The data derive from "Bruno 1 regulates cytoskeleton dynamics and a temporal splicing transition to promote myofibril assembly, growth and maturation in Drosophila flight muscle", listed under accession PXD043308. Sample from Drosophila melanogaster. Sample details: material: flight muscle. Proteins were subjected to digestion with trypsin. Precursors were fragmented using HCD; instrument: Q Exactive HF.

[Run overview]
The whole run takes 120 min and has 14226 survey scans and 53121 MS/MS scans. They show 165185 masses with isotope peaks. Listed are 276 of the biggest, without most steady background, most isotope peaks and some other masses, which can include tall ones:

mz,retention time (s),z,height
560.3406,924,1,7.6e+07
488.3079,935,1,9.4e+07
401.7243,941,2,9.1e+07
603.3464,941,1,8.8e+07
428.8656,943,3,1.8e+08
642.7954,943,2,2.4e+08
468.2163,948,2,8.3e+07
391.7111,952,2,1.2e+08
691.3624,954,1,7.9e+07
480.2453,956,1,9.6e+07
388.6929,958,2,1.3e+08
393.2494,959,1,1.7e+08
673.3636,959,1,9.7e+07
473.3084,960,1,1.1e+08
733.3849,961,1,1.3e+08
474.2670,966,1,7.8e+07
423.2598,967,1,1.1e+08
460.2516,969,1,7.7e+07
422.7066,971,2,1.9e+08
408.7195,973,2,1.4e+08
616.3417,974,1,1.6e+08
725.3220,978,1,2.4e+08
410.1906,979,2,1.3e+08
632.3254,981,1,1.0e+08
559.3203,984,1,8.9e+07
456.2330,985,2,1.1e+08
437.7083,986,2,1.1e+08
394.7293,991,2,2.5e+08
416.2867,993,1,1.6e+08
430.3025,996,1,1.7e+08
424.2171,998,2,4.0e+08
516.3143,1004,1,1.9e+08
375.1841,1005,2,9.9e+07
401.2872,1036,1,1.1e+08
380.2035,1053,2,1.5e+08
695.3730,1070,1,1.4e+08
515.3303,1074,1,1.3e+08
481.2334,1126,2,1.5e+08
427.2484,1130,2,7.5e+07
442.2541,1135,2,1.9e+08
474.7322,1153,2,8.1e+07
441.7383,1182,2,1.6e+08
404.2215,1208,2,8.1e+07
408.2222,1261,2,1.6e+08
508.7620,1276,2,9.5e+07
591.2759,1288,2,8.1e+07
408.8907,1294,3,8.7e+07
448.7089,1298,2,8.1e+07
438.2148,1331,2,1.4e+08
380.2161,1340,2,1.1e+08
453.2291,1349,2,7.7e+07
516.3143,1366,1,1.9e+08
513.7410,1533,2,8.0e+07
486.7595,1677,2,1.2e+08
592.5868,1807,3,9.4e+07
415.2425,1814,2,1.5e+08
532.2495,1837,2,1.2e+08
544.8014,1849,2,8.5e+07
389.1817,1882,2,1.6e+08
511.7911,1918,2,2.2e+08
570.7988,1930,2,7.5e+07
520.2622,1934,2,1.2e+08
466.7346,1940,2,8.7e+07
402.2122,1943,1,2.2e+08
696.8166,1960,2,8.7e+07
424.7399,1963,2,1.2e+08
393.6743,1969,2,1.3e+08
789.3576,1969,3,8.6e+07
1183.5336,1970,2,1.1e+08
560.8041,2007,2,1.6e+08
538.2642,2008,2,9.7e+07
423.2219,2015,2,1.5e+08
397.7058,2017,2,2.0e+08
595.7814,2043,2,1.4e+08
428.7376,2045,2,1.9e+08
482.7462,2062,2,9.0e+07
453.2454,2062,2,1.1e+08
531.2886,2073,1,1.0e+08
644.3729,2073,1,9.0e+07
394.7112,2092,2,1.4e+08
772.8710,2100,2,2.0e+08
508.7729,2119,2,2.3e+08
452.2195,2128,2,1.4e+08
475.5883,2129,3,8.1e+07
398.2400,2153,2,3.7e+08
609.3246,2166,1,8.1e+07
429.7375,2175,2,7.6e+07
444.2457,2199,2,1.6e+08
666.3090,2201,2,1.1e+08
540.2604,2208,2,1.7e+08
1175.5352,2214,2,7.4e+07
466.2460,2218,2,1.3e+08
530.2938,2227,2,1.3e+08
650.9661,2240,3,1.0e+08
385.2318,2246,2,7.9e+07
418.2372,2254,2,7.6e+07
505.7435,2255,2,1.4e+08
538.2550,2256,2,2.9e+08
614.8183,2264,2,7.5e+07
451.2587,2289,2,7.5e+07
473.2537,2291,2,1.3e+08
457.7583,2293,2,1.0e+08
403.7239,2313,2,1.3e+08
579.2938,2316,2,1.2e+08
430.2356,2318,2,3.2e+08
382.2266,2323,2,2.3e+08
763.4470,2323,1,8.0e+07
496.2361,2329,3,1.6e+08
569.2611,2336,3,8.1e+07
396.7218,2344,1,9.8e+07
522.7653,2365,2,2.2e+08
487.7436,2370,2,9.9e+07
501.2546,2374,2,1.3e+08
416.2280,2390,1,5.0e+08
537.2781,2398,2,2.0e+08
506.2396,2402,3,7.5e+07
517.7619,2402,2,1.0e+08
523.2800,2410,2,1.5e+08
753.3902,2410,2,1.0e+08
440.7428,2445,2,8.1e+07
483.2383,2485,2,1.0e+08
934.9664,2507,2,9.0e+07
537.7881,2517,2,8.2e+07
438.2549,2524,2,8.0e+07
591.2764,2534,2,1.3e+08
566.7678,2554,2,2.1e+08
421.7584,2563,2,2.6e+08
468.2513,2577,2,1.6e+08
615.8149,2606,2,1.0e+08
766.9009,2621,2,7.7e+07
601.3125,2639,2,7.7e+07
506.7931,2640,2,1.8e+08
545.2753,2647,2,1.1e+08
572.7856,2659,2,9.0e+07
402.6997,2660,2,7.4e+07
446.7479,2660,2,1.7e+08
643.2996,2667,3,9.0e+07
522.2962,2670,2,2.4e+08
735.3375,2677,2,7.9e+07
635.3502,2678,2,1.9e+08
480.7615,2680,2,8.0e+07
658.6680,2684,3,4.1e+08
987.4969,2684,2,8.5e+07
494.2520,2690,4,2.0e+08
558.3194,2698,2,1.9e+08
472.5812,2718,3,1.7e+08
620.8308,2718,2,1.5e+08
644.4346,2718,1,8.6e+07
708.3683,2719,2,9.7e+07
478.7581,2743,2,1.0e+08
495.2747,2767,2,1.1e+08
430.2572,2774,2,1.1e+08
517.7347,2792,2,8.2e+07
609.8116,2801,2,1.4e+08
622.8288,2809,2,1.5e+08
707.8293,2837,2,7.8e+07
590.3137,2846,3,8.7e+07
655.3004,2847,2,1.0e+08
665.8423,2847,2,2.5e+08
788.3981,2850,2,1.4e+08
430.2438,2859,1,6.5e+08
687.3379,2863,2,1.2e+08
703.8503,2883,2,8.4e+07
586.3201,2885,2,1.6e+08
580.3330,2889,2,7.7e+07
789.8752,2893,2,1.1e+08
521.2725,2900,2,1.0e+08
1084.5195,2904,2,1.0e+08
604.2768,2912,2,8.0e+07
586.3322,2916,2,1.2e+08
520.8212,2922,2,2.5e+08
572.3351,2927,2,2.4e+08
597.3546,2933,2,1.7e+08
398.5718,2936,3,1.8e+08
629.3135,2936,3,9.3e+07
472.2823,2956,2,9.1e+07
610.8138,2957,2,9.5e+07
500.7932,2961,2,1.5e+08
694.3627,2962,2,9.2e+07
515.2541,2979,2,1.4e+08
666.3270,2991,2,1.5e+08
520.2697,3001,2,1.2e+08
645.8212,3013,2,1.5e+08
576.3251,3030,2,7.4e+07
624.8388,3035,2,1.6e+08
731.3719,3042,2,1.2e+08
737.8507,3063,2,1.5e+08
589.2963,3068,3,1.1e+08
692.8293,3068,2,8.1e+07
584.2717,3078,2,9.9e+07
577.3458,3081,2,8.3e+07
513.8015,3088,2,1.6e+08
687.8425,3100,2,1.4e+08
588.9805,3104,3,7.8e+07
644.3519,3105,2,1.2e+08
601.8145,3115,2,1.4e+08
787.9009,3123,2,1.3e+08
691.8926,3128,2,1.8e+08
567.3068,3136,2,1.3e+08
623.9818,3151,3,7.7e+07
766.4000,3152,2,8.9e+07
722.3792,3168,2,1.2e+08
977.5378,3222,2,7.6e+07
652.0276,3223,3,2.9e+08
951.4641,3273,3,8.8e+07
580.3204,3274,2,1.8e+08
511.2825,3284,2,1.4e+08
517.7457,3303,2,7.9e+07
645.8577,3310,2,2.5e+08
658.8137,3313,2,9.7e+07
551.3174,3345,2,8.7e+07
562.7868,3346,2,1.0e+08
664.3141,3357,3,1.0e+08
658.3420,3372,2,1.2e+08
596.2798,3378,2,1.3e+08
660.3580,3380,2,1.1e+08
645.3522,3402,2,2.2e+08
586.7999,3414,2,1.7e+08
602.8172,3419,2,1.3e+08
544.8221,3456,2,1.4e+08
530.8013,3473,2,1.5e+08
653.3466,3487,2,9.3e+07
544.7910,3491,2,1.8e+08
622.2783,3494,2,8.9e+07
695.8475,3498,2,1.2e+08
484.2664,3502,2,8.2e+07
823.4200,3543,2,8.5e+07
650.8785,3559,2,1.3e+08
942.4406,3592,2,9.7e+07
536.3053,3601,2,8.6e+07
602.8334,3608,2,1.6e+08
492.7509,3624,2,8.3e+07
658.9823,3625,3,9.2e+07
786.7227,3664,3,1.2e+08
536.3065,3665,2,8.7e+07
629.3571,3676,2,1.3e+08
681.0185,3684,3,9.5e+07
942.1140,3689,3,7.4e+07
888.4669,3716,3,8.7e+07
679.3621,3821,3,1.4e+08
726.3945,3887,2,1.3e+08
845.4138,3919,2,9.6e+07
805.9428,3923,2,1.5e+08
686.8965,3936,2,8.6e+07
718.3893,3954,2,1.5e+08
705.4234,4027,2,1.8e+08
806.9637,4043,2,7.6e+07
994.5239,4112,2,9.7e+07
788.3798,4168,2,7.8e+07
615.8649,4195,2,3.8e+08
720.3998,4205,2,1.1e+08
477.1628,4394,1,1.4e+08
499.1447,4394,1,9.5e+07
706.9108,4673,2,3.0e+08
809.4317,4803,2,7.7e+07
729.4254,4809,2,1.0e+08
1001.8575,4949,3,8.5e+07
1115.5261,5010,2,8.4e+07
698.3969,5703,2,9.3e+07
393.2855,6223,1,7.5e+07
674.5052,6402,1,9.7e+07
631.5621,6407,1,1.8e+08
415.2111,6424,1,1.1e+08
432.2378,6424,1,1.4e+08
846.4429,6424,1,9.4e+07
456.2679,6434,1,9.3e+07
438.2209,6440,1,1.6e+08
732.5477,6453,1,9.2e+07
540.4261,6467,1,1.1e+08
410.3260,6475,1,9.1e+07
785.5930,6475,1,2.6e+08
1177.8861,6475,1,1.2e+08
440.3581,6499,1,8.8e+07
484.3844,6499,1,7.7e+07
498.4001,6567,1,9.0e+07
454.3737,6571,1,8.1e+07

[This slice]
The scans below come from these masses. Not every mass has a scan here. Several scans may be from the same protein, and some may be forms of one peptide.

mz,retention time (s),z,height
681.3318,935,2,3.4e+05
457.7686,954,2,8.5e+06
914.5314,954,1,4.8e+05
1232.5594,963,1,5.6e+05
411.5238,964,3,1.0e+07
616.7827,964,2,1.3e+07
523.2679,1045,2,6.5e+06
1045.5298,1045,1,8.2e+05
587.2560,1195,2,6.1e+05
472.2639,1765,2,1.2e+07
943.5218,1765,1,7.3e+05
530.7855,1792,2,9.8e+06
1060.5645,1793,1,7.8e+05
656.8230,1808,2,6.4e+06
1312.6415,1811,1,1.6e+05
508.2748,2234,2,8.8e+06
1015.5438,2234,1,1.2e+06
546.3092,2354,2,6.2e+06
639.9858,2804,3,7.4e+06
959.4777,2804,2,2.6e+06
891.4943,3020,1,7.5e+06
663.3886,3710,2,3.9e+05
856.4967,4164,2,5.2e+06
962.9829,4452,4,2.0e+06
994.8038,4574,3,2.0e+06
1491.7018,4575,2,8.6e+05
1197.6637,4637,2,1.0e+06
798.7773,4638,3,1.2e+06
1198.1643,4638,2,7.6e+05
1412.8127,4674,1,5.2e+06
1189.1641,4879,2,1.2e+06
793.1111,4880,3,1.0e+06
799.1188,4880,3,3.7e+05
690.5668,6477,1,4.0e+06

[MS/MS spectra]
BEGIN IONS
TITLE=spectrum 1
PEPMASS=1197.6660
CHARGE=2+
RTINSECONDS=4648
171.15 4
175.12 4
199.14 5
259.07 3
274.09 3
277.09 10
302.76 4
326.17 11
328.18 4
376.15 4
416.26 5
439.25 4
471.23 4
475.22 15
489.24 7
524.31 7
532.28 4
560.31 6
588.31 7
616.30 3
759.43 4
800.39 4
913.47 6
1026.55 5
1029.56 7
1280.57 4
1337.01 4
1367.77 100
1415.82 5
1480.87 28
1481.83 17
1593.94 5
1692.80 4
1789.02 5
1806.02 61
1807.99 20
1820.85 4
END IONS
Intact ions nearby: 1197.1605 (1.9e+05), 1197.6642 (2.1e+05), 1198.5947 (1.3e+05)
Leading candidate: VVEM[+15.9949]LPDILPQLGQETVVQLR with an M+1 precursor 0.99
From: Transcription factor BTF3 (uncNacbeta, Q9VPR2)
What each peak is:
175.12  y1 +R
416.26  y3 +QL
1029.56  y9
1367.77  y12 +PQL
1480.87  y13 +L
1593.94  y14 +I
1806.02  y16 +PD
199.14  b2 +VV
328.18  b3 +E
475.22  b4 +M[+15.9949]
588.31  b5 +L
800.39  b7 +PD
913.47  b8 +I
1026.55  b9 +L
524.31  b5-CH4SO
171.15  a2
560.31  a5
259.07  internal-EM[+15.9949]-H2O
277.09  internal-EM[+15.9949]
326.17  internal-LPD
439.25  internal-LPDI
489.24  internal-VEM[+15.9949]L

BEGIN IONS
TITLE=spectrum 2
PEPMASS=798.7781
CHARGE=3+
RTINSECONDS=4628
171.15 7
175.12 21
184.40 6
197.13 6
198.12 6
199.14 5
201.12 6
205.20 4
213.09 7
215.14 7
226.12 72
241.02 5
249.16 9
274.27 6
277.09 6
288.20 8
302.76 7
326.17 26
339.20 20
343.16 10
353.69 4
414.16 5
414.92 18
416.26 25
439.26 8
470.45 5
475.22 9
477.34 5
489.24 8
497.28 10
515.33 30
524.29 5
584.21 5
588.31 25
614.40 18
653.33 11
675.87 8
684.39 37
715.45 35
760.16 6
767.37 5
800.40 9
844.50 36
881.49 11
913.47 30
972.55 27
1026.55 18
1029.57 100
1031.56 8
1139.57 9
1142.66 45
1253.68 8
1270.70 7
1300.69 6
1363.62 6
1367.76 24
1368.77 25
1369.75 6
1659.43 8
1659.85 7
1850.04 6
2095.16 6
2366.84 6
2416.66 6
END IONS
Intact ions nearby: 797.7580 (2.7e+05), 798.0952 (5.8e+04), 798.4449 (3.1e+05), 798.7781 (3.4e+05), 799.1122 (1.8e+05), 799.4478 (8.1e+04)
Leading candidate: VVEM[+15.9949]LPDILPQLGQETVVQLR with an M+1 precursor 0.99
From: Transcription factor BTF3 (uncNacbeta, Q9VPR2)
What each peak is:
175.12  y1 +R
288.20  y2 +L
416.26  y3 +Q
515.33  y4 +V
614.40  y5 +V
715.45  y6 +T
844.50  y7 +E
972.55  y8 +Q
1029.57  y9 +G
1142.66  y10 +L
1270.70  y11 +Q
1367.76  y12 +P
684.39  y12^2
199.14  b2 +VV
475.22  b4 +EM[+15.9949]
588.31  b5 +L
913.47  b8 +PDI
1026.55  b9 +L
1253.68  y11-NH3
675.87  y12-NH3^2
171.15  a2
198.12  internal-PQ-CO
201.12  internal-TV
213.09  internal-PD
226.12  internal-PQ
277.09  internal-EM[+15.9949]
326.17  internal-LPD
339.20  internal-LPQ
439.26  internal-LPDI
489.24  internal-VEM[+15.9949]L
524.29  internal-PQLGQ
653.33  internal-PQLGQE
1368.77  y12+i

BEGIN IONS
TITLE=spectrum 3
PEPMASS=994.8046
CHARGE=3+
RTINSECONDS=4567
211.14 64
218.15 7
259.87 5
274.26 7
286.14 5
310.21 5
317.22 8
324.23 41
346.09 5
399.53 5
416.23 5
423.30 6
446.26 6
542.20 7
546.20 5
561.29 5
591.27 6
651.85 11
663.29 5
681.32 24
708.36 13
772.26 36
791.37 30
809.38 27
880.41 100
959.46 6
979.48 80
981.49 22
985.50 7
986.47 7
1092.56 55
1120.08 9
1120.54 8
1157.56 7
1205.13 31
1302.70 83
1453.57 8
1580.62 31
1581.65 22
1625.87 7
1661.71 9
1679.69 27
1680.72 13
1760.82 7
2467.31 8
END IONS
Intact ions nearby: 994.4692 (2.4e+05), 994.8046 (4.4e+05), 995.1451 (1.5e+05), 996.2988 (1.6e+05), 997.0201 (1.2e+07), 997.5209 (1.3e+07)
Leading candidate: GAPGSGDGPLPAEEDDDVPLLVGDFDEVAK with an M+1 precursor 0.90
From: Transcription factor BTF3 (uncNacbeta, Q9VPR2)
What each peak is:
218.15  y2 +AK
317.22  y3 +V
446.26  y4 +E
561.29  y5 +D
708.36  y6 +F
880.41  y8 +GD
979.48  y9 +V
1092.56  y10 +L
1302.70  y12 +PL
651.85  y12^2
809.38  b10
1580.62  b17
1679.69  b18 +V
791.37  b10-H2O
959.46  b12-H2O
1661.71  b18-H2O
211.14  internal-PL
310.21  internal-VPL
324.23  internal-PLL
346.09  internal-DDD
423.30  internal-VPLL

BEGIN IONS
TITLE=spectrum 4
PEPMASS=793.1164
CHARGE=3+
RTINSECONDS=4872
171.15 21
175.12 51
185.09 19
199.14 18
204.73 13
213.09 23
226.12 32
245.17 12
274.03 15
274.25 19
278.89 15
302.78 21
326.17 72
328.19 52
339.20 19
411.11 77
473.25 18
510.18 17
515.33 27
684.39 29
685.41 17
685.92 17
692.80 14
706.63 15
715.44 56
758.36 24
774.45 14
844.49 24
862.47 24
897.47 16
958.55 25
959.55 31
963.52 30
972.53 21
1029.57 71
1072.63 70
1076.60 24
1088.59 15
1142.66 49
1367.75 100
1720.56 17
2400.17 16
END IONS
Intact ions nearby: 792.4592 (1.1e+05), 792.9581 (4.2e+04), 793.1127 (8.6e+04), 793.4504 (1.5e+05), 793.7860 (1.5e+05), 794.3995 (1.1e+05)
Leading candidate: VVEMLPDILPQLGQETVVQLR 0.90
From: Transcription factor BTF3 (uncNacbeta, Q9VPR2)
What each peak is:
175.12  y1 +R
515.33  y4 +VQL
715.44  y6 +TV
844.49  y7 +E
972.53  y8 +Q
1029.57  y9 +G
1142.66  y10 +L
1367.75  y12 +PQ
684.39  y12^2
199.14  b2 +VV
328.19  b3 +E
897.47  b8
171.15  a2
185.09  internal-PD-CO
213.09  internal-PD
226.12  internal-PQ
326.17  internal-LPD
339.20  internal-LPQ
473.25  internal-VEML

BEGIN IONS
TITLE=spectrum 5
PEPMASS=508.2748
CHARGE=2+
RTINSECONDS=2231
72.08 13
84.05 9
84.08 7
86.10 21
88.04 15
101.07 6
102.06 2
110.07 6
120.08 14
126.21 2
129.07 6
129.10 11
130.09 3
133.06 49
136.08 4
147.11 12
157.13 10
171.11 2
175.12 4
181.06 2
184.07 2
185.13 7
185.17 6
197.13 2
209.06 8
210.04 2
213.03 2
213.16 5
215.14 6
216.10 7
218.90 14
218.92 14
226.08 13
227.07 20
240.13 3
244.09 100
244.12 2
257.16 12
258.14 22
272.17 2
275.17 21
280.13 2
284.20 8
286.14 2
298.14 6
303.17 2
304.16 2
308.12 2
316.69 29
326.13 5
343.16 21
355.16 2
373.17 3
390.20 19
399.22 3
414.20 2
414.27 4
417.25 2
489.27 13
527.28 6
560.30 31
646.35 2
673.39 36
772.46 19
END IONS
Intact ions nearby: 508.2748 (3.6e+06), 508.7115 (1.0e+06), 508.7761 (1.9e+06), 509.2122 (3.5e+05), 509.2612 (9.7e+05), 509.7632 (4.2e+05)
Leading candidate: DQVLAVDQK 0.99
From: Transcription factor BTF3 (uncNacbeta, Q9VPR2)
What each peak is:
147.11  y1 +K
275.17  y2 +Q
390.20  y3 +D
489.27  y4 +V
560.30  y5 +A
673.39  y6 +L
772.46  y7 +V
244.09  b2 +DQ
343.16  b3 +V
527.28  b5 +LA
129.10  y1-H2O
130.09  y1-NH3
257.16  y2-H2O
258.14  y2-NH3
373.17  y3-NH3
226.08  b2-H2O
227.07  b2-NH3
326.13  b3-NH3
88.04  a1
216.10  a2
157.13  internal-LA-CO
171.11  internal-AV
185.13  internal-LA
185.17  internal-VL-CO
213.16  internal-VL
284.20  internal-VLA
286.14  internal-AVD
399.22  internal-LAVD
72.08  Imm-V
84.05  Imm-Q-NH3
84.08  Imm-K-NH3
86.10  Imm-L/I
101.07  Imm-Q

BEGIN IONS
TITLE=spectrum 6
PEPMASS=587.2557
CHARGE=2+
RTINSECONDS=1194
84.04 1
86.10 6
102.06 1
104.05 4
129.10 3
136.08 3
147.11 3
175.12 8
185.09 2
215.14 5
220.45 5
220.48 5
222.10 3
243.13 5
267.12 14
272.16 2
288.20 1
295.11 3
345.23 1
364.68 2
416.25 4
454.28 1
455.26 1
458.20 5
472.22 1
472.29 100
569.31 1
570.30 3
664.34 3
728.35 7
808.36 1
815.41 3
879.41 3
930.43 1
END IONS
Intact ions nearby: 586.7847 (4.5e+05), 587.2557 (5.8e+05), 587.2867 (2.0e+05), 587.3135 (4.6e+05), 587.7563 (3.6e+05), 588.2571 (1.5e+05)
Leading candidate: MYANAM[+15.9949]NSQK 0.90
From: Transcription factor BTF3 (uncNacbeta, Q9VPR2)
What each peak is:
147.11  y1 +K
808.36  y7
879.41  y8 +A
295.11  b2 +MY
129.10  y1-H2O
267.12  a2
84.04  Imm-Q-NH3
104.05  Imm-M
136.08  Imm-Y

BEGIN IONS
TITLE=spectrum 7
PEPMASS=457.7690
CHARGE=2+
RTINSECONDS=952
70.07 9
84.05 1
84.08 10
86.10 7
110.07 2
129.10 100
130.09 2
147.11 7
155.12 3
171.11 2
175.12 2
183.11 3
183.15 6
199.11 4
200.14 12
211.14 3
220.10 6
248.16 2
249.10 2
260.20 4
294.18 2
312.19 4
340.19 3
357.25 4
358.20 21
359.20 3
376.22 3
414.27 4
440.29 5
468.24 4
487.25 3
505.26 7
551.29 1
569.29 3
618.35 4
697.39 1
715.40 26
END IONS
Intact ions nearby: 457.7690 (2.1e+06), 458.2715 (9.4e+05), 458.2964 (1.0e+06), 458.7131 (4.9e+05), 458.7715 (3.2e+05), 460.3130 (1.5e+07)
Leading candidate: AKPIEQTK 0.99
From: Transcription factor BTF3 (uncNacbeta, Q9VPR2)
What each peak is:
147.11  y1 +K
248.16  y2 +T
376.22  y3 +Q
505.26  y4 +E
618.35  y5 +I
715.40  y6 +P
358.20  y6^2
200.14  b2 +AK
129.10  y1-H2O
130.09  y1-NH3
359.20  y3-NH3
487.25  y4-H2O
697.39  y6-H2O
183.11  b2-NH3
340.19  internal-PIE
468.24  internal-PIEQ
569.29  internal-PIEQT
70.07  Imm-P
84.05  Imm-E-H2O
84.08  Imm-K-NH3
86.10  Imm-L/I

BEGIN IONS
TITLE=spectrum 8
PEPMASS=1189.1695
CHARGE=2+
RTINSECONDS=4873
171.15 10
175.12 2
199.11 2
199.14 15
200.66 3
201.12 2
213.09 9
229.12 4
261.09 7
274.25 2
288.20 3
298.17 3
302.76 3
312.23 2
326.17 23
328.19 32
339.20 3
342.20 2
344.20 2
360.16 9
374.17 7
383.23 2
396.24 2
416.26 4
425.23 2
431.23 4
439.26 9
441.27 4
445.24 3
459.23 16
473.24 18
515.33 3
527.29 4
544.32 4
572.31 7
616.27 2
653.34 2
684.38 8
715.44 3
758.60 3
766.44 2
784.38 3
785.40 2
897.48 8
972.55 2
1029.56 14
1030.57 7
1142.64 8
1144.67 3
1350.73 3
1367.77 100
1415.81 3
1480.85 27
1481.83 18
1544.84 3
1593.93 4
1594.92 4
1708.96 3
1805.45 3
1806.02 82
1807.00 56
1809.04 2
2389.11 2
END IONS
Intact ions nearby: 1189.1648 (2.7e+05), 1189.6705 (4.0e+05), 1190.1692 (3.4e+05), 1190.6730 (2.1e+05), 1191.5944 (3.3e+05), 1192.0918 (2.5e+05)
The same neutral mass as scan 4, at another charge and at about the same time. Recurring here: scan 4's y1, y4, y6, y8, y9, y10, y12 and y12^2.
Leading candidate: VVEMLPDILPQLGQETVVQLR 0.90
From: Transcription factor BTF3 (uncNacbeta, Q9VPR2)
What each peak is:
175.12  y1 +R
288.20  y2 +L
416.26  y3 +Q
515.33  y4 +V
715.44  y6 +TV
972.55  y8 +QE
1029.56  y9 +G
1142.64  y10 +L
1367.77  y12 +PQ
684.38  y12^2
1480.85  y13 +L
1593.93  y14 +I
1708.96  y15 +D
1806.02  y16 +P
199.14  b2 +VV
328.19  b3 +E
459.23  b4 +M
572.31  b5 +L
784.38  b7 +PD
897.48  b8 +I
1350.73  y12-NH3
171.15  a2
431.23  a4
544.32  a5
201.12  internal-TV
213.09  internal-PD
229.12  internal-VE
261.09  internal-EM
326.17  internal-LPD
339.20  internal-LPQ
342.20  internal-DIL
360.16  internal-VEM
374.17  internal-EML
439.26  internal-LPDI
473.24  internal-VEML
1594.92  y14+i

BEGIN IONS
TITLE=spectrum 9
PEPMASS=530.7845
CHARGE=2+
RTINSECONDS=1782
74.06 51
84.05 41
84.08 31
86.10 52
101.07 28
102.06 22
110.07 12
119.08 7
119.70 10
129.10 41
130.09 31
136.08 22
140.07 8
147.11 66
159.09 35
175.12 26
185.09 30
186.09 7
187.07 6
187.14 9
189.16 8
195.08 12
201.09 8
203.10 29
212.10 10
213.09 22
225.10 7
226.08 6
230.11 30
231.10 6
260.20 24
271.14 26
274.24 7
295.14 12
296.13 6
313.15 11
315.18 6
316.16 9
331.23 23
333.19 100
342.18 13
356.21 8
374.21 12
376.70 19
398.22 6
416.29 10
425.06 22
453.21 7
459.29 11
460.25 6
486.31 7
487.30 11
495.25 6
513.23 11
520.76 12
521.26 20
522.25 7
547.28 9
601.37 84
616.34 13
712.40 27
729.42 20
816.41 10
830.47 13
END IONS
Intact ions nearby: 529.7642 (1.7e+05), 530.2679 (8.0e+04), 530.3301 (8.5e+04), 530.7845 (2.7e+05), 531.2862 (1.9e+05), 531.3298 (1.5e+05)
Leading candidate: ETTQAAQALK 0.99
From: Transcription factor BTF3 (uncNacbeta, Q9VPR2)
What each peak is:
147.11  y1 +K
260.20  y2 +L
331.23  y3 +A
459.29  y4 +Q
601.37  y6 +AA
729.42  y7 +Q
830.47  y8 +T
231.10  b2 +ET
129.10  y1-H2O
130.09  y1-NH3
712.40  y7-NH3
213.09  b2-H2O
513.23  b5-H2O
102.06  a1
203.10  a2
271.14  internal-QAA
342.18  internal-AAQA
74.06  Imm-T
84.05  Imm-E-H2O
84.08  Imm-K-NH3
86.10  Imm-L/I
101.07  Imm-Q

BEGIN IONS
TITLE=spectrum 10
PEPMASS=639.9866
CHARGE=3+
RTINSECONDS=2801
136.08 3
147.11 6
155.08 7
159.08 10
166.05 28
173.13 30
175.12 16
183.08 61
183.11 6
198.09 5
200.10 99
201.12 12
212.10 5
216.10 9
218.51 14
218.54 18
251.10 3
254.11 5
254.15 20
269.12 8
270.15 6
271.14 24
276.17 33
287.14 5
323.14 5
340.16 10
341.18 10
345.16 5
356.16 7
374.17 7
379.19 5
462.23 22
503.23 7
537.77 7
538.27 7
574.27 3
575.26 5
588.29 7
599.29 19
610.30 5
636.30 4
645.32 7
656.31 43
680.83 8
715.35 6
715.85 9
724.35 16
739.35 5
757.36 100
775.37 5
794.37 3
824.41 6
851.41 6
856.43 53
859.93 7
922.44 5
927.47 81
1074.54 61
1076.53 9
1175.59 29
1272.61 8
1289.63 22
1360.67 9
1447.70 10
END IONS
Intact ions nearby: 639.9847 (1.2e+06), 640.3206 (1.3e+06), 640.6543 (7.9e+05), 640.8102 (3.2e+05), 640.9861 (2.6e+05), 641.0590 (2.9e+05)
Leading candidate: AQASLSANTFAVTGHGETR 0.99
From: Transcription factor BTF3 (uncNacbeta, Q9VPR2)
What each peak is:
175.12  y1 +R
276.17  y2 +T
462.23  y4 +GE
599.29  y5 +H
656.31  y6 +G
757.36  y7 +T
379.19  y7^2
856.43  y8 +V
927.47  y9 +A
1074.54  y10 +F
537.77  y10^2
1175.59  y11 +T
588.29  y11^2
1289.63  y12 +N
645.32  y12^2
1360.67  y13 +A
680.83  y13^2
1447.70  y14 +S
724.35  y14^2
824.41  y16^2 +SL
859.93  y17^2 +A
200.10  b2 +AQ
271.14  b3 +A
739.35  y7-H2O
1272.61  y12-NH3
636.30  y12-H2O^2
715.35  y14-H2O^2
715.85  y14-NH3^2
851.41  y17-NH3^2
183.08  b2-NH3
254.11  b3-NH3
340.16  b4-H2O
159.08  internal-AS
173.13  internal-SL-CO
183.11  internal-SL-H2O
198.09  internal-NT-H2O
201.12  internal-SL
216.10  internal-NT
269.12  internal-QAS-H2O
287.14  internal-QAS
374.17  internal-SANT
538.27  y10^2+i

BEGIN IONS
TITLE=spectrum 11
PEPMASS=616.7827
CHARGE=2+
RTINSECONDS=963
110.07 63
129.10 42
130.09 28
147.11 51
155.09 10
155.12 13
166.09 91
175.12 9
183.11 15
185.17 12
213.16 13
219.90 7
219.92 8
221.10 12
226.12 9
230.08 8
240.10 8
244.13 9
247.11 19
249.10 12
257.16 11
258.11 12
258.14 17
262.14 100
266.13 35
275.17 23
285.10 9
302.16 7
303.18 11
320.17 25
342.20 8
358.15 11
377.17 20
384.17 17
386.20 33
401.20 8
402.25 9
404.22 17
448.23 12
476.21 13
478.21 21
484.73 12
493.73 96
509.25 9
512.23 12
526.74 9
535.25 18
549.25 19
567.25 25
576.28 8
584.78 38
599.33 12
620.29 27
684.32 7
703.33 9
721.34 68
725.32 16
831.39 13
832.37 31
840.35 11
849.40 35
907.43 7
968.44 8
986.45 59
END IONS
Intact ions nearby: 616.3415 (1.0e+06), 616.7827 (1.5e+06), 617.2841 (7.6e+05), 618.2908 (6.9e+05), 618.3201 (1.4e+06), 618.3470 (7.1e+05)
Leading candidate: VM[+15.9949]HQTAATDDK 0.99
From: Transcription factor BTF3 (uncNacbeta, Q9VPR2)
What each peak is:
147.11  y1 +K
262.14  y2 +D
377.17  y3 +D
478.21  y4 +T
549.25  y5 +A
620.29  y6 +A
721.34  y7 +T
849.40  y8 +Q
986.45  y9 +H
493.73  y9^2
567.25  y10^2 +M[+15.9949]
247.11  b2 +VM[+15.9949]
384.17  b3 +H
512.23  b4 +Q
684.32  b6 +TA
129.10  y1-H2O
130.09  y1-NH3
244.13  y2-H2O
266.13  y5-H2O^2
703.33  y7-H2O
831.39  y8-H2O
832.37  y8-NH3
968.44  y9-H2O
484.73  y9-H2O^2
535.25  y10-CH4SO^2
183.11  b2-CH4SO
320.17  b3-CH4SO
448.23  b4-CH4SO
907.43  b9-CH4SO
584.78  p-CH4SO^2
285.10  internal-M[+15.9949]H
110.07  Imm-H

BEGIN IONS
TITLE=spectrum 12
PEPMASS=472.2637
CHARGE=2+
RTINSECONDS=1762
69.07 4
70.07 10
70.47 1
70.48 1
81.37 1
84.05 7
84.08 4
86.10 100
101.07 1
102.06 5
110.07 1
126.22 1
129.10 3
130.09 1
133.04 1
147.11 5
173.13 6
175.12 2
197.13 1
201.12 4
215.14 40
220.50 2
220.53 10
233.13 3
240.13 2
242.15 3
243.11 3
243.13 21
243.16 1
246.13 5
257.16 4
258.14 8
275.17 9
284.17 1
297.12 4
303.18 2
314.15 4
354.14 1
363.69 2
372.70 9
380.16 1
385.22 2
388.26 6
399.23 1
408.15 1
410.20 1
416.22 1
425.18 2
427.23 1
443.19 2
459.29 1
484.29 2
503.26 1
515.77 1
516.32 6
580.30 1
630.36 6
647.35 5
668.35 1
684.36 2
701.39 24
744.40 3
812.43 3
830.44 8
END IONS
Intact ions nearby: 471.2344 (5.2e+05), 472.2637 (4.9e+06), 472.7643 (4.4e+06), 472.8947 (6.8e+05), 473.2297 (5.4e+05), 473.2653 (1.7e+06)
Leading candidate: IEANGAIQK 0.99
From: Transcription factor BTF3 (uncNacbeta, Q9VPR2)
What each peak is:
147.11  y1 +K
275.17  y2 +Q
388.26  y3 +I
459.29  y4 +A
516.32  y5 +G
630.36  y6 +N
701.39  y7 +A
830.44  y8 +E
243.13  b2 +IE
129.10  y1-H2O
130.09  y1-NH3
257.16  y2-H2O
258.14  y2-NH3
684.36  y7-NH3
812.43  y8-H2O
410.20  b4-H2O
215.14  a2
242.15  internal-IQ
243.11  internal-ANG
314.15  internal-ANGA
84.05  Imm-E-H2O
84.08  Imm-K-NH3
86.10  Imm-L/I
101.07  Imm-Q
102.06  Imm-E
Apparently also in the isolation window: ISPYVTHK (2+), giving b2 201.12, y2 284.17, y3 385.22, y4 484.29, y5 647.35, y6 744.40

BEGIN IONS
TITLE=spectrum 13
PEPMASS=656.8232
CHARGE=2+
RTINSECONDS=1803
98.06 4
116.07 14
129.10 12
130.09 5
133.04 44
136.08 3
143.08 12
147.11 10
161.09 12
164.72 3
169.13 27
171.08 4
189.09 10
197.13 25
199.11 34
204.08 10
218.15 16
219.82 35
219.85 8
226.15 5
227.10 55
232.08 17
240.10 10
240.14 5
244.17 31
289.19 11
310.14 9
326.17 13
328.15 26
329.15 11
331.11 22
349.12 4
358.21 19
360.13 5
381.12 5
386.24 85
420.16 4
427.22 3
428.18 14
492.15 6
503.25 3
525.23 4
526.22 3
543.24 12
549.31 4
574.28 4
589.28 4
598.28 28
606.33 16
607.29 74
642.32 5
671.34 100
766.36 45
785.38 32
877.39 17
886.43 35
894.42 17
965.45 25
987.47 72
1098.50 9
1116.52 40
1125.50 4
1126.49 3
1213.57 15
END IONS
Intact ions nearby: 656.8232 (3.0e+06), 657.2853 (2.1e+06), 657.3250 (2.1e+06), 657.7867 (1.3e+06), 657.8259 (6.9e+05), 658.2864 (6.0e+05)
Leading candidate: VPETTNPSENPK 0.99
From: Transcription factor BTF3 (uncNacbeta, Q9VPR2)
What each peak is:
147.11  y1 +K
244.17  y2 +P
358.21  y3 +N
574.28  y5 +SE
671.34  y6 +P
785.38  y7 +N
886.43  y8 +T
987.47  y9 +T
1116.52  y10 +E
1213.57  y11 +P
607.29  y11^2
197.13  b2 +VP
326.17  b3 +E
427.22  b4 +T
642.32  b6 +TN
129.10  y1-H2O
130.09  y1-NH3
226.15  y2-H2O
1098.50  y10-H2O
598.28  y11-H2O^2
169.13  a2
199.11  internal-PE-CO
227.10  internal-PE
310.14  internal-PET-H2O
328.15  internal-PET
428.18  internal-NPSE
525.23  internal-PSENP
543.24  internal-PETTN
Apparently also in the isolation window: STC[+57.0215]AQC[+57.0215]GYPAAK (2+), giving b2 189.09, y2 218.15, y3 289.19, b3 349.12, y4 386.24, y5 549.31, y6 606.33, y7 766.36, y9 965.45

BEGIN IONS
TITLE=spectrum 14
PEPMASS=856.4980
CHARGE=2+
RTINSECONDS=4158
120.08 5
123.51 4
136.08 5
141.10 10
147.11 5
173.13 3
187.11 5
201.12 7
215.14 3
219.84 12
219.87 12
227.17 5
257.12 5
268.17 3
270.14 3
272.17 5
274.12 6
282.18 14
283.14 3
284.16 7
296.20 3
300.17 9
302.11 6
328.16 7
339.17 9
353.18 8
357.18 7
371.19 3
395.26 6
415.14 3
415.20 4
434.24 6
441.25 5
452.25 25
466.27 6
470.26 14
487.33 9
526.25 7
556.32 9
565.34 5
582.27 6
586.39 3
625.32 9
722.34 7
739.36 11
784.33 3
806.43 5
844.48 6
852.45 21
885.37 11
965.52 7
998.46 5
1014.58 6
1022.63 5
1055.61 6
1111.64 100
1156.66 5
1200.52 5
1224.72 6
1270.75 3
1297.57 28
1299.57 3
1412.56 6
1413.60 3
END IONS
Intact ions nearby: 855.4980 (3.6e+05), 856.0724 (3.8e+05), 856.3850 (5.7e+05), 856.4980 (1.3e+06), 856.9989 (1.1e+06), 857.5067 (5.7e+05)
Leading candidate: LSVSTIPGIEEVNIIK 0.99
From: Transcription factor BTF3 (uncNacbeta, Q9VPR2)
What each peak is:
147.11  y1 +K
487.33  y4 +NII
586.39  y5 +V
844.48  y7 +EE
1014.58  y9 +GI
1111.64  y10 +P
556.32  y10^2
1224.72  y11 +I
201.12  b2 +LS
282.18  b3-H2O
470.26  b5-H2O
173.13  a2
268.17  internal-IPG
526.25  internal-PGIEE
625.32  internal-PGIEEV

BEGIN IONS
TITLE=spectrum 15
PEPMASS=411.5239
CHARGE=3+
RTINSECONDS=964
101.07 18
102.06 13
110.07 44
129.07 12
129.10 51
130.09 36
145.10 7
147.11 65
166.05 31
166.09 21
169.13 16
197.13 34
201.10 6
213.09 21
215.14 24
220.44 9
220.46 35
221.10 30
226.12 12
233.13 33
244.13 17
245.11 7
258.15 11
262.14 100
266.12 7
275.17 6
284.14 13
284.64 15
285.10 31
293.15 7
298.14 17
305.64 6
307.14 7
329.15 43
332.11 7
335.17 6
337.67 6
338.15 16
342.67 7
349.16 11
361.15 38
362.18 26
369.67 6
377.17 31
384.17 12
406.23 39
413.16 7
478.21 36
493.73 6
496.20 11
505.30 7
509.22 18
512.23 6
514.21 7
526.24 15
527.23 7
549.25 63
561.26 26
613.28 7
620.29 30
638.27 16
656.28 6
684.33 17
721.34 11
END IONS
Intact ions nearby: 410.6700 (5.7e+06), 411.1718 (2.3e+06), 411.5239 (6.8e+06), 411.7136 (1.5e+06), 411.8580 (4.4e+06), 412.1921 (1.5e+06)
The same neutral mass as scan 11, at another charge and at about the same time. Shared peaks include scan 11's y1, y2, y3, y4, y5, y6, y7 and y9^2.
Leading candidate: VM[+15.9949]HQTAATDDK 0.99
From: Transcription factor BTF3 (uncNacbeta, Q9VPR2)
What each peak is:
147.11  y1 +K
262.14  y2 +D
377.17  y3 +D
478.21  y4 +T
549.25  y5 +A
620.29  y6 +A
721.34  y7 +T
493.73  y9^2 +HQ
384.17  b3 +VM[+15.9949]H
512.23  b4 +Q
613.28  b5 +T
307.14  b5^2
129.10  y1-H2O
130.09  y1-NH3
244.13  y2-H2O
245.11  y2-NH3
266.12  y5-H2O^2
298.14  b5-H2O^2
369.67  b7-NH3^2
285.10  internal-M[+15.9949]H
332.11  internal-TDD
413.16  internal-M[+15.9949]HQ
514.21  internal-M[+15.9949]HQT
101.07  Imm-Q
110.07  Imm-H

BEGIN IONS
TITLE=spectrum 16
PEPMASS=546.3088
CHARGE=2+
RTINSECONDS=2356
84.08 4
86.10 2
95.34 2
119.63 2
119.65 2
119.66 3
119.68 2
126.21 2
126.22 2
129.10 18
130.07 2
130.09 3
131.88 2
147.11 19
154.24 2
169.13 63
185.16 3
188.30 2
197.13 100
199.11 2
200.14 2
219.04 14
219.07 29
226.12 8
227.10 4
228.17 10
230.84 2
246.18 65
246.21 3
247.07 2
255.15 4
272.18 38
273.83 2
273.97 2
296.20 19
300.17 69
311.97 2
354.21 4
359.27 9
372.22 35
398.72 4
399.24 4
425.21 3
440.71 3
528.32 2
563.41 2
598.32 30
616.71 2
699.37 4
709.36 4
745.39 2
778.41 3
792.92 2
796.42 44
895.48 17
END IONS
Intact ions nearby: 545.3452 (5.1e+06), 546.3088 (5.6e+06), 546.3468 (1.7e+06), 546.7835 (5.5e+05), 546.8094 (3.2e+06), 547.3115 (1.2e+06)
Leading candidate: PVVPTPEPQK 0.99
From: Transcription factor BTF3 (uncNacbeta, Q9VPR2)
What each peak is:
147.11  y1 +K
372.22  y3 +PQ
598.32  y5 +PE
699.37  y6 +T
796.42  y7 +P
398.72  y7^2
895.48  y8 +V
197.13  b2 +PV
296.20  b3 +V
129.10  y1-H2O
130.09  y1-NH3
354.21  y3-H2O
778.41  y7-H2O
169.13  a2
199.11  internal-PT
226.12  internal-PQ
227.10  internal-PE
84.08  Imm-K-NH3

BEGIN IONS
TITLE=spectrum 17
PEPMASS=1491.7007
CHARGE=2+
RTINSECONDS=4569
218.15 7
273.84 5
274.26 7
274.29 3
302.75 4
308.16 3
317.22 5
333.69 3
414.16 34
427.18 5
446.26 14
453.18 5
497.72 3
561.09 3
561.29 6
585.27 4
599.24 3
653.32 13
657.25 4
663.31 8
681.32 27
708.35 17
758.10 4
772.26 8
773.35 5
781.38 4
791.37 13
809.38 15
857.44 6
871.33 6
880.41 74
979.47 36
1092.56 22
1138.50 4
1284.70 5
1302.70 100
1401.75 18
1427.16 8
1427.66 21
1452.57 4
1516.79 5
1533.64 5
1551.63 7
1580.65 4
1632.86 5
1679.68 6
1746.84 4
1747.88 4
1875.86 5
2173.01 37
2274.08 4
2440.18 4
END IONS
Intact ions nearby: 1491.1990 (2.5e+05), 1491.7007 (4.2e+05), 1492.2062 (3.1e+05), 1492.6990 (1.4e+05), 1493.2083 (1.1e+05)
Leading candidate: GAPGSGDGPLPAEEDDDVPLLVGDFDEVAK with an M+1 precursor 0.99
From: Transcription factor BTF3 (uncNacbeta, Q9VPR2)
What each peak is:
218.15  y2 +AK
317.22  y3 +V
446.26  y4 +E
561.29  y5 +D
708.35  y6 +F
880.41  y8 +GD
979.47  y9 +V
1092.56  y10 +L
1302.70  y12 +PL
1401.75  y13 +V
1516.79  y14 +D
1746.84  y16 +DD
1875.86  y17 +E
2173.01  y20 +PAE
2440.18  y23 +GPL
1427.16  y28^2
599.24  b8
809.38  b10 +PL
1580.65  b17
1679.68  b18 +V
1284.70  y12-H2O
791.37  b10-H2O
781.38  a10
414.16  internal-PGSGD
427.18  internal-PAEE
1427.66  y28^2+i

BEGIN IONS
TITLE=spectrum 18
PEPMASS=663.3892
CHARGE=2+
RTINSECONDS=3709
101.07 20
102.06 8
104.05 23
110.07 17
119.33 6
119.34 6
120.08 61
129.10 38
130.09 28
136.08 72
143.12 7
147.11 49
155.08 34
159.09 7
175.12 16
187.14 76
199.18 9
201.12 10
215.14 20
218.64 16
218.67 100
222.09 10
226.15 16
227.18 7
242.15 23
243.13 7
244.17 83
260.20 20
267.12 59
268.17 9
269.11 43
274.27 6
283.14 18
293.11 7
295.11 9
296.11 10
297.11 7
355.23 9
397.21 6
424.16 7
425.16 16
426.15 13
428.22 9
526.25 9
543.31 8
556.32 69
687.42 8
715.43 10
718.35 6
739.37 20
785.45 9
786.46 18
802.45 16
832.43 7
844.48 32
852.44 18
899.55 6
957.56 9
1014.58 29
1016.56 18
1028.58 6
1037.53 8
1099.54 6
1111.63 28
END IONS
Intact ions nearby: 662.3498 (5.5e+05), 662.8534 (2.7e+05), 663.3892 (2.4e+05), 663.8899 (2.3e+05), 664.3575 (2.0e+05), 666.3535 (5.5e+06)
Compared with scan 14, this peptide measures about 386.22 Da lighter. Recurring here: scan 14's y1, y7, y9, y10 and y10^2.
Leading candidate: TIPGIEEVNIIK 0.99
From: Transcription factor BTF3 (uncNacbeta, Q9VPR2)
What each peak is:
147.11  y1 +K
260.20  y2 +I
715.43  y6
844.48  y7 +E
957.56  y8 +I
1014.58  y9 +G
1111.63  y10 +P
556.32  y10^2
215.14  b2 +TI
129.10  y1-H2O
130.09  y1-NH3
187.14  a2
268.17  internal-IPG
397.21  internal-PGIE
526.25  internal-PGIEE
102.06  Imm-E

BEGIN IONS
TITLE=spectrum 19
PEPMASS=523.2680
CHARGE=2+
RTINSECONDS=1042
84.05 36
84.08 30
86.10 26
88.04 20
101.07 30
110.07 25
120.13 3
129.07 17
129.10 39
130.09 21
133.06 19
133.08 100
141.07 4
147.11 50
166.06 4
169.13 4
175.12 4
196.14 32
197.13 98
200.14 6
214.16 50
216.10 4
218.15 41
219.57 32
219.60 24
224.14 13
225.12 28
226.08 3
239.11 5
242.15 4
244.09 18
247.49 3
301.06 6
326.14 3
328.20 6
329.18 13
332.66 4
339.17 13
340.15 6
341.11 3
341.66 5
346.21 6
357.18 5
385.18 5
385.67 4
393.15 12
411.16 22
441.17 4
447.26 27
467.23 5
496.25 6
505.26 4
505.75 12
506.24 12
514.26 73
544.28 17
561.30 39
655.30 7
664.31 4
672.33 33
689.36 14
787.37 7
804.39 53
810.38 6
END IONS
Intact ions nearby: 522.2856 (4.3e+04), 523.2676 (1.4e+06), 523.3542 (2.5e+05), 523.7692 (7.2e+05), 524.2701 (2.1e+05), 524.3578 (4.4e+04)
Leading candidate: QLDQNTQAK 0.99
From: Transcription factor BTF3 (uncNacbeta, Q9VPR2)
What each peak is:
147.11  y1 +K
218.15  y2 +A
346.21  y3 +Q
447.26  y4 +T
561.30  y5 +N
689.36  y6 +Q
804.39  y7 +D
242.15  b2 +QL
357.18  b3 +D
129.10  y1-H2O
130.09  y1-NH3
200.14  y2-H2O
328.20  y3-H2O
544.28  y5-NH3
672.33  y6-NH3
224.14  b2-H2O
225.12  b2-NH3
339.17  b3-H2O
340.15  b3-NH3
467.23  b4-H2O
810.38  b7-H2O
101.07  a1
214.16  a2
329.18  a3
514.26  p-H2O^2
216.10  internal-NT
244.09  internal-DQ
84.05  Imm-Q-NH3
84.08  Imm-K-NH3
86.10  Imm-L/I
88.04  Imm-D

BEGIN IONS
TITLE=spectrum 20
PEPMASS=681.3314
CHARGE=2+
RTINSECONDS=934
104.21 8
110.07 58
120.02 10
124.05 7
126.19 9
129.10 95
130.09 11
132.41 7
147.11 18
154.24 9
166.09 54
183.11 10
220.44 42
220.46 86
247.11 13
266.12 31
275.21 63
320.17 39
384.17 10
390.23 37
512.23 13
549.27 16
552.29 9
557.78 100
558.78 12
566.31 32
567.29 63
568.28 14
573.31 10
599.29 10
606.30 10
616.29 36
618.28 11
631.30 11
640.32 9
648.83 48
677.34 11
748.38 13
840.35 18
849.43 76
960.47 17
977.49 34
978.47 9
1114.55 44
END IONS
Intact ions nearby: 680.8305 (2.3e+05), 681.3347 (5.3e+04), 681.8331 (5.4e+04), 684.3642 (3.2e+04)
Leading candidate: VM[+15.9949]HQTAATDDKK with an M+1 precursor 0.99
From: Transcription factor BTF3 (uncNacbeta, Q9VPR2)
What each peak is:
147.11  y1 +K
275.21  y2 +K
390.23  y3 +D
606.30  y5 +TD
677.34  y6 +A
748.38  y7 +A
849.43  y8 +T
977.49  y9 +Q
1114.55  y10 +H
557.78  y10^2
631.30  y11^2 +M[+15.9949]
247.11  b2 +VM[+15.9949]
384.17  b3 +H
512.23  b4 +Q
129.10  y1-H2O
130.09  y1-NH3
960.47  y9-NH3
549.27  y10-NH3^2
183.11  b2-CH4SO
320.17  b3-CH4SO
648.83  p-CH4SO^2
266.12  internal-HQ
110.07  Imm-H

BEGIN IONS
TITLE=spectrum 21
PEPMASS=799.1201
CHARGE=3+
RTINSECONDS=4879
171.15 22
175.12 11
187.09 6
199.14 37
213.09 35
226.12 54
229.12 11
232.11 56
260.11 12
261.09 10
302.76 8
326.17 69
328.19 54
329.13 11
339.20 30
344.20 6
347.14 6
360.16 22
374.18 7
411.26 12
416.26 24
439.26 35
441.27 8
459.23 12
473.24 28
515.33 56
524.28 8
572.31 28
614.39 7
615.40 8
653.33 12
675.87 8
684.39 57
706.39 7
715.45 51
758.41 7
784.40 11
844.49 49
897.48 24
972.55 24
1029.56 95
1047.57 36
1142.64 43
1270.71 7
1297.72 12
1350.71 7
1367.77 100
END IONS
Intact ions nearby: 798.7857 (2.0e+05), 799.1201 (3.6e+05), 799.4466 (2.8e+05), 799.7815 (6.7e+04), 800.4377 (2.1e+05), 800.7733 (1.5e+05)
Leading candidate: VVEMLP[+15.9949]DILPQLGQETVVQLR with an M+2 precursor 0.85
From: Transcription factor BTF3 (uncNacbeta, Q9VPR2)
What each peak is:
175.12  y1 +R
416.26  y3 +QL
515.33  y4 +V
614.39  y5 +V
715.45  y6 +T
844.49  y7 +E
972.55  y8 +Q
1029.56  y9 +G
1142.64  y10 +L
1270.71  y11 +Q
1367.77  y12 +P
684.39  y12^2
199.14  b2 +VV
328.19  b3 +E
459.23  b4 +M
572.31  b5 +L
675.87  y12-NH3^2
171.15  a2
226.12  internal-PQ
229.12  internal-VE
261.09  internal-EM
339.20  internal-LPQ
360.16  internal-VEM
374.18  internal-EML
439.26  internal-DILP
473.24  internal-VEML
524.28  internal-PQLGQ
653.33  internal-PQLGQE
615.40  y5+i

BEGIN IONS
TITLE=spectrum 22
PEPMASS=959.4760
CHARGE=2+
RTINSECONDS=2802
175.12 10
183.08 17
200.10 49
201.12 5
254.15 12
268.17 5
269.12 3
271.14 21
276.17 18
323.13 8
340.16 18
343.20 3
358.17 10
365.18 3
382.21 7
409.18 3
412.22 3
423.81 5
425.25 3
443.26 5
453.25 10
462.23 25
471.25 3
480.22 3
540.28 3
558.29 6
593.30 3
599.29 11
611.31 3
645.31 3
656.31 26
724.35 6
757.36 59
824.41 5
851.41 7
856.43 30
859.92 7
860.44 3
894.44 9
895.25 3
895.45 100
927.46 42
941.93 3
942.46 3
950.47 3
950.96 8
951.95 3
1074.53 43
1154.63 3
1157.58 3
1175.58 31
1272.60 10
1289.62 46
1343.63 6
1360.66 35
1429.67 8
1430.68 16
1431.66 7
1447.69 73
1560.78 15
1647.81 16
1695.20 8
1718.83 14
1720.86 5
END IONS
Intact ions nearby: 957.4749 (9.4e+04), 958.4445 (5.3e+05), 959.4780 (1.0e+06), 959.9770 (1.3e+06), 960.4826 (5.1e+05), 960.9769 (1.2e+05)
The same neutral mass as scan 10, in a different charge state and at about the same time. The peaks in common include scan 10's y11, y12, y12^2, y13, y14, y14^2, y16^2 and y17^2.
Leading candidate: AQASLSANTFAVTGHGETR 0.99
From: Transcription factor BTF3 (uncNacbeta, Q9VPR2)
What each peak is:
175.12  y1 +R
276.17  y2 +T
462.23  y4 +GE
599.29  y5 +H
656.31  y6 +G
757.36  y7 +T
856.43  y8 +V
927.46  y9 +A
1074.53  y10 +F
1175.58  y11 +T
1289.62  y12 +N
645.31  y12^2
1360.66  y13 +A
1447.69  y14 +S
724.35  y14^2
1560.78  y15 +L
1647.81  y16 +S
824.41  y16^2
1718.83  y17 +A
859.92  y17^2
200.10  b2 +AQ
271.14  b3 +A
358.17  b4 +S
471.25  b5 +L
558.29  b6 +S
1157.58  y11-H2O
1272.60  y12-NH3
1343.63  y13-NH3
1429.67  y14-H2O
851.41  y17-NH3^2
183.08  b2-NH3
340.16  b4-H2O
453.25  b5-H2O
540.28  b6-H2O
611.31  b7-H2O
443.26  a5
950.47  p-H2O^2
950.96  p-NH3^2
201.12  internal-SL

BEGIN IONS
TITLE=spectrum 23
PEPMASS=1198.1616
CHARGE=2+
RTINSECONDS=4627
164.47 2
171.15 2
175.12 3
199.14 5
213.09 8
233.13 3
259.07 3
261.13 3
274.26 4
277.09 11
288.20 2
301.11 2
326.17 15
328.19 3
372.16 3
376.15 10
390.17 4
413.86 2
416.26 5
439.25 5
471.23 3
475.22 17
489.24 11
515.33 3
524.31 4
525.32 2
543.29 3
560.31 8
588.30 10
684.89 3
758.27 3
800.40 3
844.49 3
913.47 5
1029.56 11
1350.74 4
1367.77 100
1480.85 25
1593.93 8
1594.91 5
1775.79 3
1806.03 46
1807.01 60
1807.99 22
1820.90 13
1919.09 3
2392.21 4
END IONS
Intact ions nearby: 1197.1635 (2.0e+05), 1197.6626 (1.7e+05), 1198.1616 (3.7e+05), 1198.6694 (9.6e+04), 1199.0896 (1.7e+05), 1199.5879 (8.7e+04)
Leading candidate: VVEM[+15.9949]LPDILPQLGQETVVQLR with an M+2 precursor 0.99
From: Transcription factor BTF3 (uncNacbeta, Q9VPR2)
What each peak is:
175.12  y1 +R
288.20  y2 +L
416.26  y3 +Q
515.33  y4 +V
844.49  y7 +ETV
1029.56  y9 +GQ
1367.77  y12 +PQL
1480.85  y13 +L
1593.93  y14 +I
1806.03  y16 +PD
1919.09  y17 +L
199.14  b2 +VV
328.19  b3 +E
475.22  b4 +M[+15.9949]
588.30  b5 +L
800.40  b7 +PD
913.47  b8 +I
1350.74  y12-NH3
524.31  b5-CH4SO
171.15  a2
560.31  a5
213.09  internal-PD
233.13  internal-M[+15.9949]L-CO
259.07  internal-EM[+15.9949]-H2O
261.13  internal-M[+15.9949]L
277.09  internal-EM[+15.9949]
326.17  internal-LPD
376.15  internal-VEM[+15.9949]
390.17  internal-EM[+15.9949]L
489.24  internal-VEM[+15.9949]L

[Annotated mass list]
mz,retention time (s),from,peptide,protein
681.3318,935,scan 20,VM[+15.9949]HQTAATDDKK with an M+1 precursor,uncNacbeta
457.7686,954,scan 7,AKPIEQTK,uncNacbeta
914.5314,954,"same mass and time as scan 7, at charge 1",AKPIEQTK,uncNacbeta
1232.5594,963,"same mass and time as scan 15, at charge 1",VM[+15.9949]HQTAATDDK,uncNacbeta
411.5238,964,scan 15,VM[+15.9949]HQTAATDDK,uncNacbeta
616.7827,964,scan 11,VM[+15.9949]HQTAATDDK,uncNacbeta
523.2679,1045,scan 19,QLDQNTQAK,uncNacbeta
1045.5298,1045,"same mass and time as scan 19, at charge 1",QLDQNTQAK,uncNacbeta
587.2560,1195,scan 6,MYANAM[+15.9949]NSQK,uncNacbeta
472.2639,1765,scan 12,IEANGAIQK,uncNacbeta
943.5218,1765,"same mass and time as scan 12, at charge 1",IEANGAIQK,uncNacbeta
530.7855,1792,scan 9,ETTQAAQALK,uncNacbeta
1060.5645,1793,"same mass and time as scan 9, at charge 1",ETTQAAQALK,uncNacbeta
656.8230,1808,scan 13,VPETTNPSENPK,uncNacbeta
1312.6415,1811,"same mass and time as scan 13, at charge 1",VPETTNPSENPK,uncNacbeta
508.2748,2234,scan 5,DQVLAVDQK,uncNacbeta
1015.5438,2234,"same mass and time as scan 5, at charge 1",DQVLAVDQK,uncNacbeta
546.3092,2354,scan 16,PVVPTPEPQK,uncNacbeta
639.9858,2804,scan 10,AQASLSANTFAVTGHGETR,uncNacbeta
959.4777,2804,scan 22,AQASLSANTFAVTGHGETR,uncNacbeta
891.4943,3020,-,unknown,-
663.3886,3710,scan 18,TIPGIEEVNIIK,uncNacbeta
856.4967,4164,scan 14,LSVSTIPGIEEVNIIK,uncNacbeta
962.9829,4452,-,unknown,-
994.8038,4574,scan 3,GAPGSGDGPLPAEEDDDVPLLVGDFDEVAK with an M+1 precursor,uncNacbeta
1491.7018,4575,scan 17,GAPGSGDGPLPAEEDDDVPLLVGDFDEVAK with an M+1 precursor,uncNacbeta
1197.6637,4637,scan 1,VVEM[+15.9949]LPDILPQLGQETVVQLR with an M+1 precursor,uncNacbeta
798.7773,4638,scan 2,VVEM[+15.9949]LPDILPQLGQETVVQLR with an M+1 precursor,uncNacbeta
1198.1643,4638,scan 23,VVEM[+15.9949]LPDILPQLGQETVVQLR with an M+2 precursor,uncNacbeta
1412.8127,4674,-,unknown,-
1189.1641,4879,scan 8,VVEMLPDILPQLGQETVVQLR,uncNacbeta
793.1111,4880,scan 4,VVEMLPDILPQLGQETVVQLR,uncNacbeta
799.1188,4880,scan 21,VVEMLP[+15.9949]DILPQLGQETVVQLR with an M+2 precursor,uncNacbeta
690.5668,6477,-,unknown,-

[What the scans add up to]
- Scans 1, 2, 3, 4, 5, 6, 7, 8, 9, 10, 11, 12, 13, 14, 15, 16, 17, 18, 19, 20, 21, 22 and 23: 15 peptides of Transcription factor BTF3 (uncNacbeta, Q9VPR2). These scans cover residues 27-38, 46-61, 74-92, 94-154, 191-202, 245-254, 267-284, 312-319, 334-342 and 352-361 of its 795 residues.